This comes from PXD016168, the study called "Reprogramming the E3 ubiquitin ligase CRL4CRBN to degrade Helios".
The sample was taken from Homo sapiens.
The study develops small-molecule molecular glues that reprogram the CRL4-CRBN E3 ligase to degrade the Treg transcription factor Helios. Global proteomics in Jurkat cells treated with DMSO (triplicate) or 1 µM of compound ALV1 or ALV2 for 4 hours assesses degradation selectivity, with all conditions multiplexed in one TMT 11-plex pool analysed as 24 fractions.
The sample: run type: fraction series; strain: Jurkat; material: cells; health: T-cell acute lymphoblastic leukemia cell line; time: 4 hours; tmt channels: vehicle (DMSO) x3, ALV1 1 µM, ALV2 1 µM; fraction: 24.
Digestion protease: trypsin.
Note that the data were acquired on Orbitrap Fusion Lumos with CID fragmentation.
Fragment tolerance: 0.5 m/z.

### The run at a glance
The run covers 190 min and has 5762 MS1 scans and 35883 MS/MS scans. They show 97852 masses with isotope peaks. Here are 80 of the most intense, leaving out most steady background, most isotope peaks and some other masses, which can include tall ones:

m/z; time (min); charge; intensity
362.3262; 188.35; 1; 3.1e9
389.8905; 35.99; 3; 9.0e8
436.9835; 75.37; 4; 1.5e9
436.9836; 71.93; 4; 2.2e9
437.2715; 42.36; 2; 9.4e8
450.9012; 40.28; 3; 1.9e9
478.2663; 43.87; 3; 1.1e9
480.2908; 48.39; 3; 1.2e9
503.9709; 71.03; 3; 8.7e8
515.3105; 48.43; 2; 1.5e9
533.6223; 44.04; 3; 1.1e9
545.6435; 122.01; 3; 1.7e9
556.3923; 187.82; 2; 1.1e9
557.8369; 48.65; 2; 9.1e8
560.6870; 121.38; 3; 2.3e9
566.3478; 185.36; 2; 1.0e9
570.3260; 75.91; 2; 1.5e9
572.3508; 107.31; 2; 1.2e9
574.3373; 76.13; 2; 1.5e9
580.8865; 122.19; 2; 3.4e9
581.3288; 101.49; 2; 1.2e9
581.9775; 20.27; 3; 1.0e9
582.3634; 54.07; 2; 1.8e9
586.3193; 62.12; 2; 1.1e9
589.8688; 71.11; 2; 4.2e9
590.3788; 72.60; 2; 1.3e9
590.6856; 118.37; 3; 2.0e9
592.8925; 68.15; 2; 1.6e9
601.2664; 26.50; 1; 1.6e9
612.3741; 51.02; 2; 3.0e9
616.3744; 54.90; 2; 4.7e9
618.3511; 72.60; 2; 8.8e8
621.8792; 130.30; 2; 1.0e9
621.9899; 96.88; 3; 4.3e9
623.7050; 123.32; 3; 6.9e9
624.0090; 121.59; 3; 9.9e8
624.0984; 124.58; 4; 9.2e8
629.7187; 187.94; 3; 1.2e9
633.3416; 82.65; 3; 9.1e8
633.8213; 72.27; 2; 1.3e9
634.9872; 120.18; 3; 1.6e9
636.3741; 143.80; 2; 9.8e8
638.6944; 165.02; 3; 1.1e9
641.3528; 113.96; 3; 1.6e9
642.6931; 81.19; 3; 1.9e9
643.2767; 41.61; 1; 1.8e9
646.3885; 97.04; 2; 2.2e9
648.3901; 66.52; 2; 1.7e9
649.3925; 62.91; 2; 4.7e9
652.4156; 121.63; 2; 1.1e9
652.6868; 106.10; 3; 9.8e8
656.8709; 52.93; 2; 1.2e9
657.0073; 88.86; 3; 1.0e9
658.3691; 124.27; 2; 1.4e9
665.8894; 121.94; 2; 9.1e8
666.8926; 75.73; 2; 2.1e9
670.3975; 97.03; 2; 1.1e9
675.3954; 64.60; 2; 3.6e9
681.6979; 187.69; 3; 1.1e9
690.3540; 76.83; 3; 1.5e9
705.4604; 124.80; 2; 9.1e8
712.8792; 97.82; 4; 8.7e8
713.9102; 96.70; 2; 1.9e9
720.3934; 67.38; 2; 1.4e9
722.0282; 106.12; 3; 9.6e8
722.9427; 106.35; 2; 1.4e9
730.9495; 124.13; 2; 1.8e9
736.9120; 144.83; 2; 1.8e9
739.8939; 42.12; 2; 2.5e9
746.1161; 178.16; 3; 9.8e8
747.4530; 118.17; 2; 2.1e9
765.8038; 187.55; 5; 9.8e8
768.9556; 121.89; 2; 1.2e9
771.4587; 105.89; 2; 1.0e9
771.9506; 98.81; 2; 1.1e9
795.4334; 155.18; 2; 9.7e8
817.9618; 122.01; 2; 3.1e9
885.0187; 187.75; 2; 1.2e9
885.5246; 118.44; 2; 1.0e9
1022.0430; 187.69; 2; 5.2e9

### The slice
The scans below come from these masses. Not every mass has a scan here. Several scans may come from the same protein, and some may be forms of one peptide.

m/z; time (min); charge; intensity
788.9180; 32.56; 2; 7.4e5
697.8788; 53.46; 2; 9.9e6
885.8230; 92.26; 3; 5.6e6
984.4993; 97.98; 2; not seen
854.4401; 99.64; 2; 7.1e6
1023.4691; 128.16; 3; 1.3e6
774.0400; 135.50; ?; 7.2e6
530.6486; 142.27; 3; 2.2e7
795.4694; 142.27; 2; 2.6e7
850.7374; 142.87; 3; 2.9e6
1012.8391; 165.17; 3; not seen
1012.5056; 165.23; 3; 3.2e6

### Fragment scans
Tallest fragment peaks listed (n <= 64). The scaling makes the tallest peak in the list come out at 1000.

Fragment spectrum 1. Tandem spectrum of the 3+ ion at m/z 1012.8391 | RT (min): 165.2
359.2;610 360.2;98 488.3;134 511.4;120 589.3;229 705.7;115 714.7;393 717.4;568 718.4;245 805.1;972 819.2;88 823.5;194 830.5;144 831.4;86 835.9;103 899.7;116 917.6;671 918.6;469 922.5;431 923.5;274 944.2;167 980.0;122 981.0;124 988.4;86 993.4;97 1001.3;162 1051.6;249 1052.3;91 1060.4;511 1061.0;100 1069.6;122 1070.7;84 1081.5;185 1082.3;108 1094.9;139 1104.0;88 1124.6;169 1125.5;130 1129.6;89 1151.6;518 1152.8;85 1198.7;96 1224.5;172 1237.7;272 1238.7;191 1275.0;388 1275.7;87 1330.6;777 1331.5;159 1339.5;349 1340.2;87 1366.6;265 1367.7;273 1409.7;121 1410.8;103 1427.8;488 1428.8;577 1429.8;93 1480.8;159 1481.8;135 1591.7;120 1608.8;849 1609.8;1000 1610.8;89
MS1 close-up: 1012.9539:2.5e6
Labelled peaks: 359.2 [y_3 or b_1]; 488.3 [y_4 or b_2]; 589.3 [y_5]; 714.7 [y_13²⁺]; 717.4 [y_6]; 718.4 [y_6+i]; 805.1 [b_12²⁺]; 823.5 [b_5]; 830.5 [y_7]; 831.4 [y_7+i]; 835.9 [y_15²⁺]; 917.6 [y_8]; 918.6 [y_8+i]; 922.5 [b_6]; 923.5 [b_6+i]; 1060.4 [b_17²⁺]; 1124.6 [b_8]; 1125.5 [b_8+i]; 1129.6 [y_10]; 1224.5 [b_20²⁺]; 1237.7 [b_9]; 1238.7 [b_9+i]; 1275.0 [y_23²⁺ or b_21²⁺]; 1339.5 [y_24²⁺ or b_22²⁺]; 1366.6 [b_10]; 1367.7 [b_10+i]; 1409.7 [y_13-H2O]; 1410.8 [y_13-H2O+i]; 1427.8 [y_13]; 1480.8 [b_11]; 1481.8 [b_11+i]; 1591.7 [b_12-NH3]; 1608.8 [b_12]; 1609.8 [b_12+i]
What it could be:
1) (tmt)-EESTFVSDLENQPSNIVSLQTEPSR via the M+1 peak (0.90)
From: E3 ubiquitin-protein ligase Topors (TOPORS, Q9NS56)

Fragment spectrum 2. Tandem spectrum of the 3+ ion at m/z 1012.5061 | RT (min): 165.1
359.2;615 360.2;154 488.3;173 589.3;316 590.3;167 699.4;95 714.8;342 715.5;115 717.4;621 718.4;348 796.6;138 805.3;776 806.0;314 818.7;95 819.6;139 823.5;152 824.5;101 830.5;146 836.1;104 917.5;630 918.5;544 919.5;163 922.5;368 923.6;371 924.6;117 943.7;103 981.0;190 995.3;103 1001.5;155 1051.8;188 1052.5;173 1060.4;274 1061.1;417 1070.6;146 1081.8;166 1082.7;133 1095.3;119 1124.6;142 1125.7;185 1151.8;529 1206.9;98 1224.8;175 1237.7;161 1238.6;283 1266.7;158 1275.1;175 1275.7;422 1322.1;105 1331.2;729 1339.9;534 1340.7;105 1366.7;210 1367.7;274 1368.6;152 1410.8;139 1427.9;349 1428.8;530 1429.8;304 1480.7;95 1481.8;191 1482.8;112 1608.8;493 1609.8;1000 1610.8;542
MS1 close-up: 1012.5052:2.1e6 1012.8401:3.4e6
Labelled peaks: 359.2 [y_3 or b_1]; 488.3 [y_4 or b_2]; 589.3 [y_5]; 699.4 [y_6-H2O]; 714.8 [y_13²⁺]; 717.4 [y_6]; 718.4 [y_6+i]; 805.3 [b_12²⁺]; 823.5 [b_5]; 824.5 [b_5+i]; 830.5 [y_7]; 917.5 [y_8]; 922.5 [b_6]; 1001.5 [b_16-H2O²⁺]; 1060.4 [b_17²⁺]; 1124.6 [b_8]; 1237.7 [b_9]; 1275.1 [y_23²⁺ or b_21²⁺]; 1366.7 [b_10]; 1410.8 [y_13-NH3]; 1427.9 [y_13]; 1480.7 [b_11]; 1608.8 [b_12]
What it could be:
1) (tmt)-EESTFVSDLENQPSNIVSLQTEPSR (0.99)
From: E3 ubiquitin-protein ligase Topors (TOPORS, Q9NS56)

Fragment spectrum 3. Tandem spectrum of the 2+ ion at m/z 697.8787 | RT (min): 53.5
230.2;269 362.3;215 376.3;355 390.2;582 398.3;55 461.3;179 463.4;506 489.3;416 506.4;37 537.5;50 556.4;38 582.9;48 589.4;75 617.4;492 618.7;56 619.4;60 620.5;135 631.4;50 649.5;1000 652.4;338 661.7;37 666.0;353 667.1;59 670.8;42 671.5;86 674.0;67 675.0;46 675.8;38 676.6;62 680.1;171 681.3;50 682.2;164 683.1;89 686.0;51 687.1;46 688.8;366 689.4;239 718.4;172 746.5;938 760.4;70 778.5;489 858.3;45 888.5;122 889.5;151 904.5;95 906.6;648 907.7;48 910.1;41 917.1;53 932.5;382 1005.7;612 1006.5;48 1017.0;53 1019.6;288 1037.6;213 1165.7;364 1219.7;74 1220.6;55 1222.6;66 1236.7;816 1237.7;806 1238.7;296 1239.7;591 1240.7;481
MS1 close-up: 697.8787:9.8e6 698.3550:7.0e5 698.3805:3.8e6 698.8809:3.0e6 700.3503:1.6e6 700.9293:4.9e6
Labelled peaks: 362.3 [a_1]; 376.3 [y_1]; 390.2 [b_1]; 461.3 [a_2]; 463.4 [y_2]; 489.3 [b_2]; 589.4 [a_3]; 617.4 [b_3]; 631.4 [y_3-H2O]; 649.5 [y_3]; 688.8 [precursor-H2O²⁺]; 718.4 [a_4]; 746.5 [b_4]; 760.4 [y_4-H2O]; 778.5 [y_4]; 888.5 [y_5-H2O]; 889.5 [y_5-NH3]; 904.5 [a_5]; 906.6 [y_5]; 907.7 [y_5+i]; 932.5 [b_5]; 1005.7 [y_6]; 1006.5 [y_6+i]; 1019.6 [b_6]
What it could be:
1) (tmt)-C(cam)VQEWSK(tmt) (0.99)
From: E3 ubiquitin-protein ligase Topors (TOPORS, Q9NS56)

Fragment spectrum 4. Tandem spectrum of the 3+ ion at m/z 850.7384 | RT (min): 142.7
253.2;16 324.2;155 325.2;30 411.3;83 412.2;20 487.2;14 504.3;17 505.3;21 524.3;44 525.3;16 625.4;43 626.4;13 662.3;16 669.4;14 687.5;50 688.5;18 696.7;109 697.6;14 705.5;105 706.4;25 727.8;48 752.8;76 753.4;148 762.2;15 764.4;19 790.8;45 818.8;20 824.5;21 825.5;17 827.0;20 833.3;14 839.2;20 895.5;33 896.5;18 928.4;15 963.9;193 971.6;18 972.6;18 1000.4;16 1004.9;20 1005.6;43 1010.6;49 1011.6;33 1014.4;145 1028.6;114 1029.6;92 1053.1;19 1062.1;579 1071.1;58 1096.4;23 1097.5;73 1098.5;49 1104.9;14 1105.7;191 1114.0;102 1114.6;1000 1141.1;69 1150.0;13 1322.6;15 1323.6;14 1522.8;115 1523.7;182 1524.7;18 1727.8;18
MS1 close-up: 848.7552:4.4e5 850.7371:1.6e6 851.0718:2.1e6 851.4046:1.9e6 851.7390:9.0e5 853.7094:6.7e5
Labelled peaks: 253.2 [y_2]; 324.2 [y_3]; 411.3 [y_4]; 412.2 [y_4+i]; 504.3 [b_2]; 524.3 [y_5]; 525.3 [y_5+i]; 625.4 [y_6]; 626.4 [y_6+i]; 705.5 [b_10²⁺]; 727.8 [y_14²⁺]; 752.8 [b_11-H2O²⁺]; 764.4 [b_4]; 824.5 [y_8]; 895.5 [b_5]; 896.5 [b_5+i]; 963.9 [b_15²⁺]; 971.6 [y_9]; 1014.4 [b_16²⁺]; 1028.6 [y_10]; 1029.6 [y_10+i]; 1097.5 [b_7]; 1098.5 [b_7+i]; 1114.0 [b_18²⁺]; 1322.6 [b_9]; 1323.6 [b_9+i]; 1522.8 [b_11]
What it could be:
1) (tmt)-C(cam)NPYMDSPQSIGFQATISAPH (0.99)
From: Protein-L-isoaspartate(D-aspartate) O-methyltransferase (PCMT1, P22061)

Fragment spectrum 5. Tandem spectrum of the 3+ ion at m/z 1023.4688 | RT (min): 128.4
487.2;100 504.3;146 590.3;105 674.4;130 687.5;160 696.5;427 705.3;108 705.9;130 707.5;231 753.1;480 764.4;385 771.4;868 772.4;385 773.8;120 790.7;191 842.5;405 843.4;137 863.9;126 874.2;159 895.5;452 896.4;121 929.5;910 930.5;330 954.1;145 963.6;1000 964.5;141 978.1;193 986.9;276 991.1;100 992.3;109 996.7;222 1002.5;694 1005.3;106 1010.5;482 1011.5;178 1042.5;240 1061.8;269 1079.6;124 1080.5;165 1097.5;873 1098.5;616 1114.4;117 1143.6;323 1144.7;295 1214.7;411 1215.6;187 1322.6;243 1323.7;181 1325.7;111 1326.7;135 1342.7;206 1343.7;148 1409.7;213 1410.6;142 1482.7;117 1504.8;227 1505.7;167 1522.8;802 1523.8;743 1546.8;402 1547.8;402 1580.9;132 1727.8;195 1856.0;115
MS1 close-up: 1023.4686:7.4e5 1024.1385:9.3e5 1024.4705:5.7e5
Against scan 4, this peptide measures about 518.19 Da heavier. Shared peaks include that scan's b_2, b_4, b_5, b_7, b_9, b_11, b_15²⁺ and b_18²⁺. Moved by the same mass: that scan's y_2 to 771.4 (y_6 here), y_3 to 842.5 (y_7 here), y_4 to 929.5 (y_8 here), y_5 to 1042.5 (y_9 here), y_6 to 1143.6 (y_10 here).
Labelled peaks: 487.2 [b_2-NH3]; 504.3 [b_2]; 674.4 [y_5]; 764.4 [b_4]; 771.4 [y_6]; 772.4 [y_6+i]; 773.8 [y_14²⁺]; 790.7 [b_12²⁺]; 842.5 [y_7]; 843.4 [y_7+i]; 863.9 [b_13²⁺]; 874.2 [y_16²⁺]; 895.5 [b_5]; 896.4 [b_5+i]; 929.5 [y_8]; 930.5 [y_8+i]; 963.6 [b_15²⁺]; 986.9 [y_18²⁺]; 1005.3 [b_16-H2O²⁺]; 1010.5 [b_6]; 1011.5 [b_6+i]; 1042.5 [y_9]; 1061.8 [b_17-H2O²⁺]; 1080.5 [b_7-NH3]; 1097.5 [b_7]; 1098.5 [b_7+i]; 1114.4 [b_18²⁺]; 1143.6 [y_10]; 1144.7 [y_10+i]; 1214.7 [y_11]; 1215.6 [y_11+i]; 1322.6 [b_9]; 1323.7 [b_9+i]; 1325.7 [y_12-NH3]; 1342.7 [y_12]; 1343.7 [y_12+i]; 1409.7 [b_10]; 1410.6 [b_10+i]; 1504.8 [b_11-H2O]; 1522.8 [b_11]; 1523.8 [b_11+i]; 1546.8 [y_14]; 1547.8 [y_14+i]
What it could be:
1) (tmt)-C(cam)NPYMDSPQSIGFQATISAPHM(ox)HAY (0.99)
From: Protein-L-isoaspartate(D-aspartate) O-methyltransferase (PCMT1, P22061)

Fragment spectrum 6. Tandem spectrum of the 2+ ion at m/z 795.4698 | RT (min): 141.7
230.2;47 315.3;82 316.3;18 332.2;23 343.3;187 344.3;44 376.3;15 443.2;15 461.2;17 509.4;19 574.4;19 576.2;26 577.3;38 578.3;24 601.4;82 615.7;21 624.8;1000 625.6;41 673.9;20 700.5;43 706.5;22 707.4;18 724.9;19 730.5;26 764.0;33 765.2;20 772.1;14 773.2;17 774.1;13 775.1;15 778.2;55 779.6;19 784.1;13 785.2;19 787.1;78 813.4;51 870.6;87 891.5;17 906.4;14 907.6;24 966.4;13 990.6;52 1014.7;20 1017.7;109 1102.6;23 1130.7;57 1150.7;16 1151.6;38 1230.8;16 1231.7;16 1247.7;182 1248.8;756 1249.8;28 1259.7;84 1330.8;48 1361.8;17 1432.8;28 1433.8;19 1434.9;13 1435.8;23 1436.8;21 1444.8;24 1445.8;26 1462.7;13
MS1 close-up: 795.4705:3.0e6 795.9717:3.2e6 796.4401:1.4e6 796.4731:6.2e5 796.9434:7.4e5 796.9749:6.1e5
Labelled peaks: 315.3 [a_1]; 343.3 [b_1]; 577.3 [y_3]; 624.8 [y_9²⁺]; 706.5 [y_4]; 1247.7 [y_9]
What it could be:
1) (tmt)-IPPFSLESNK(tmt) (0.95)
From: Polymerase delta-interacting protein 2 (POLDIP2, Q9Y2S7)

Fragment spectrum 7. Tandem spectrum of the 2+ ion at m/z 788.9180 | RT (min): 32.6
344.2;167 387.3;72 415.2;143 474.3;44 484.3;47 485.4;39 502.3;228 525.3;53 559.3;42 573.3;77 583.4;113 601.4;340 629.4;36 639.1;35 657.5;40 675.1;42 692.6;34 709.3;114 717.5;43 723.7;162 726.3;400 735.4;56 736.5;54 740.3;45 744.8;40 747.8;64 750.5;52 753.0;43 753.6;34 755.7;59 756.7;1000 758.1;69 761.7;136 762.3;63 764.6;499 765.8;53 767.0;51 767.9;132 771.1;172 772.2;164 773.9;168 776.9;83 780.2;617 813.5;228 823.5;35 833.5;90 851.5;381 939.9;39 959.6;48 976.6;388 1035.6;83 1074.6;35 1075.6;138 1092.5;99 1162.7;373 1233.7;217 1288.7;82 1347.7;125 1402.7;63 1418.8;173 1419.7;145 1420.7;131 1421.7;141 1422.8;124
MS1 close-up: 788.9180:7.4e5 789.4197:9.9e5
Labelled peaks: 344.2 [b_1]; 387.3 [a_2]; 415.2 [b_2]; 474.3 [a_3]; 484.3 [b_3-H2O]; 502.3 [b_3]; 525.3 [y_5-NH3]; 583.4 [b_4-H2O]; 601.4 [b_4]; 629.4 [y_6]; 709.3 [y_7-NH3]; 726.3 [y_7]; 764.6 [b_5]; 780.2 [precursor-H2O²⁺]; 813.5 [y_8]; 823.5 [a_6]; 833.5 [b_6-H2O]; 851.5 [b_6]; 959.6 [y_9-NH3]; 976.6 [y_9]; 1035.6 [b_8]; 1074.6 [b_9-H2O]; 1075.6 [y_10]; 1092.5 [b_9]; 1162.7 [y_11]; 1233.7 [y_12]; 1288.7 [b_11]; 1402.7 [b_12]
What it could be:
1) (tmt)-NASVYSPSGPVNR (0.99)
From: E3 ubiquitin-protein ligase Topors (TOPORS, Q9NS56)

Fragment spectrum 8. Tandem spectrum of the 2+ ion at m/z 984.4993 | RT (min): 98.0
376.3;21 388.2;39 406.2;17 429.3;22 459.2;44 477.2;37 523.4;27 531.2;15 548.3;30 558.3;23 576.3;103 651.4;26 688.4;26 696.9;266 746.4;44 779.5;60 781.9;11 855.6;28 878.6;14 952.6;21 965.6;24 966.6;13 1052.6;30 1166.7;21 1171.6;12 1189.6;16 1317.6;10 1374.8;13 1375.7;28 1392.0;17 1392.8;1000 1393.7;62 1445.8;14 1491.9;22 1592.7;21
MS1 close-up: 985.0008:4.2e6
Labelled peaks: 376.3 [y_1]; 388.2 [b_3-H2O]; 406.2 [b_3]; 459.2 [b_4-H2O]; 477.2 [b_4]; 523.4 [y_2]; 548.3 [a_5]; 558.3 [b_5-H2O]; 576.3 [b_5]; 651.4 [y_3]; 696.9 [y_10²⁺]; 746.4 [y_11²⁺]; 779.5 [y_4]; 855.6 [y_13²⁺]; 878.6 [y_5]; 965.6 [y_6]; 966.6 [y_6+i]; 1052.6 [y_7]; 1166.7 [y_8]; 1171.6 [b_11-H2O]; 1189.6 [b_11]; 1317.6 [b_12]; 1374.8 [y_10-H2O]; 1375.7 [y_10-NH3]; 1392.8 [y_10]; 1393.7 [y_10+i]; 1445.8 [b_13]; 1491.9 [y_11]; 1592.7 [b_14]
What it could be:
1) EEFAVPENSSVQQFK(tmt) (0.99)
From: Ubiquilin-2 (UBQLN2, Q9UHD9) (or a close relative)

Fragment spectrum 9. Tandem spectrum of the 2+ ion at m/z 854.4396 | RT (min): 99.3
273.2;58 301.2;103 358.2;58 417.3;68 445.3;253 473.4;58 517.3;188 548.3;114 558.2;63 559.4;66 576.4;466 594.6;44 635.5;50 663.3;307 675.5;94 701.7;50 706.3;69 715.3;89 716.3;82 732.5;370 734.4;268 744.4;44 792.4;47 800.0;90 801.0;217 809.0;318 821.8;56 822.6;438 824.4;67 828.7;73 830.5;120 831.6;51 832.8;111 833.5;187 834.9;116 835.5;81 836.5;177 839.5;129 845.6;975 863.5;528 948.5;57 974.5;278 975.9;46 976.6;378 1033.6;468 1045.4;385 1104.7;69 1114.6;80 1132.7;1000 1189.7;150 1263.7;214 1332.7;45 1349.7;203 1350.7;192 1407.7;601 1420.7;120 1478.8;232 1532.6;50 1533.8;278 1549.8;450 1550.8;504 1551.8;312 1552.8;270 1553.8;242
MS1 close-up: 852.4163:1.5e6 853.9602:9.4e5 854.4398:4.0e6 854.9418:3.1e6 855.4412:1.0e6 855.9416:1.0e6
Labelled peaks: 273.2 [a_1]; 301.2 [b_1]; 358.2 [b_2]; 417.3 [a_3]; 445.3 [b_3]; 548.3 [a_4]; 576.4 [y_5 or b_4]; 635.5 [a_5]; 663.3 [b_5]; 675.5 [y_6]; 706.3 [a_6]; 715.3 [y_7-NH3]; 732.5 [y_7]; 734.4 [b_6]; 863.5 [b_7]; 948.5 [a_8]; 974.5 [y_9]; 976.6 [b_8]; 1033.6 [b_9]; 1045.4 [y_10]; 1104.7 [a_10]; 1114.6 [b_10-H2O or y_11-H2O]; 1132.7 [y_11]; 1189.7 [b_11]; 1263.7 [y_12]; 1332.7 [y_13-H2O]; 1349.7 [b_12]; 1350.7 [y_13]; 1407.7 [y_14]; 1420.7 [b_13]; 1533.8 [b_14]
What it could be:
1) (tmt)-AGSMSAELGVGC(cam)ALR (0.99)
From: Pyridoxal phosphate homeostasis protein (PLPBP, O94903)

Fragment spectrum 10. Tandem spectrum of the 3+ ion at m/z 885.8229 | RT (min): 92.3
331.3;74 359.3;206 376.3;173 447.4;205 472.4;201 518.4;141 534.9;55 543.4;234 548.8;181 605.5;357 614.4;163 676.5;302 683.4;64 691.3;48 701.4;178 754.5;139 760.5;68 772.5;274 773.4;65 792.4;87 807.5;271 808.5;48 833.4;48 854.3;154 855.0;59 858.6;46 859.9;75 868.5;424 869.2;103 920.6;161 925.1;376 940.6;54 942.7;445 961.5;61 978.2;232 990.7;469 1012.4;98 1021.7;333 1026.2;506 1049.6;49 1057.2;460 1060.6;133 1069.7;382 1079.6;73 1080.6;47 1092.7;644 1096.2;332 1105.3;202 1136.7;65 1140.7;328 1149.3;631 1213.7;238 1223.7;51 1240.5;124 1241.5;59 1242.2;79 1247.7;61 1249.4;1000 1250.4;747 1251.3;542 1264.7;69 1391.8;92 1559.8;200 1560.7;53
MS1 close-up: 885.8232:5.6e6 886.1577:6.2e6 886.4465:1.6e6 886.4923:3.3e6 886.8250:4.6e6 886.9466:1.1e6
Labelled peaks: 331.3 [a_1]; 359.3 [b_1]; 376.3 [y_1]; 447.4 [y_2]; 472.4 [b_2]; 518.4 [y_3]; 543.4 [b_3]; 548.8 [b_9²⁺]; 605.5 [y_4]; 614.4 [b_4]; 676.5 [y_5]; 683.4 [b_5-H2O]; 701.4 [b_5]; 754.5 [b_6-H2O]; 760.5 [b_14²⁺]; 772.5 [b_6]; 773.4 [b_6+i]; 807.5 [y_6]; 808.5 [y_6+i]; 858.6 [y_15²⁺]; 868.5 [b_16²⁺]; 920.6 [y_7]; 925.1 [b_17²⁺]; 940.6 [b_8]; 942.7 [y_17²⁺]; 978.2 [y_18²⁺]; 990.7 [b_18²⁺]; 1021.7 [y_19²⁺]; 1026.2 [b_19²⁺]; 1049.6 [y_8]; 1057.2 [y_20²⁺]; 1060.6 [b_20-H2O²⁺]; 1069.7 [b_20²⁺]; 1079.6 [b_9-NH3]; 1080.6 [b_9-NH3+i]; 1092.7 [y_21²⁺]; 1096.2 [b_21-H2O²⁺]; 1105.3 [b_21²⁺]; 1136.7 [y_9]; 1140.7 [b_22²⁺]; 1149.3 [y_22²⁺]; 1223.7 [y_10]; 1247.7 [b_11-NH3]; 1264.7 [b_11]; 1391.8 [y_12]; 1559.8 [y_14]; 1560.7 [y_14+i]
What it could be:
1) (tmt)-ELAASAPARPAPASSEIMASAAK(tmt) (0.99)
From: E3 ubiquitin-protein ligase Topors (TOPORS, Q9NS56)

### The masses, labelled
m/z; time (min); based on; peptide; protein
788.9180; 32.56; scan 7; (tmt)-NASVYSPSGPVNR; TOPORS
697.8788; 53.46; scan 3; (tmt)-C(cam)VQEWSK(tmt); TOPORS
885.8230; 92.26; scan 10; (tmt)-ELAASAPARPAPASSEIMASAAK(tmt); TOPORS
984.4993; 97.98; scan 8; EEFAVPENSSVQQFK(tmt); UBQLN2 (or a close relative)
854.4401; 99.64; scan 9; (tmt)-AGSMSAELGVGC(cam)ALR; PLPBP
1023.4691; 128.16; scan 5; (tmt)-C(cam)NPYMDSPQSIGFQATISAPHM(ox)HAY; PCMT1
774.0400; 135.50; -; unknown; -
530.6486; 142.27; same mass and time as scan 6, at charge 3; (tmt)-IPPFSLESNK(tmt); POLDIP2
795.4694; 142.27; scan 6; (tmt)-IPPFSLESNK(tmt); POLDIP2
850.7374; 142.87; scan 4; (tmt)-C(cam)NPYMDSPQSIGFQATISAPH; PCMT1
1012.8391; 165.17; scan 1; (tmt)-EESTFVSDLENQPSNIVSLQTEPSR via the M+1 peak; TOPORS
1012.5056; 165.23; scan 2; (tmt)-EESTFVSDLENQPSNIVSLQTEPSR; TOPORS

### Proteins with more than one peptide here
- Scans 1, 2, 3, 7 and 10: 4 peptides of E3 ubiquitin-protein ligase Topors (TOPORS, Q9NS56). These scans cover residues 51-73, 127-133, 189-201 and 1000-1024 of its 1045 residues.
- Scans 4 and 5: 2 peptides of Protein-L-isoaspartate(D-aspartate) O-methyltransferase (PCMT1, P22061). These scans cover residues 43-67 of its 227 residues.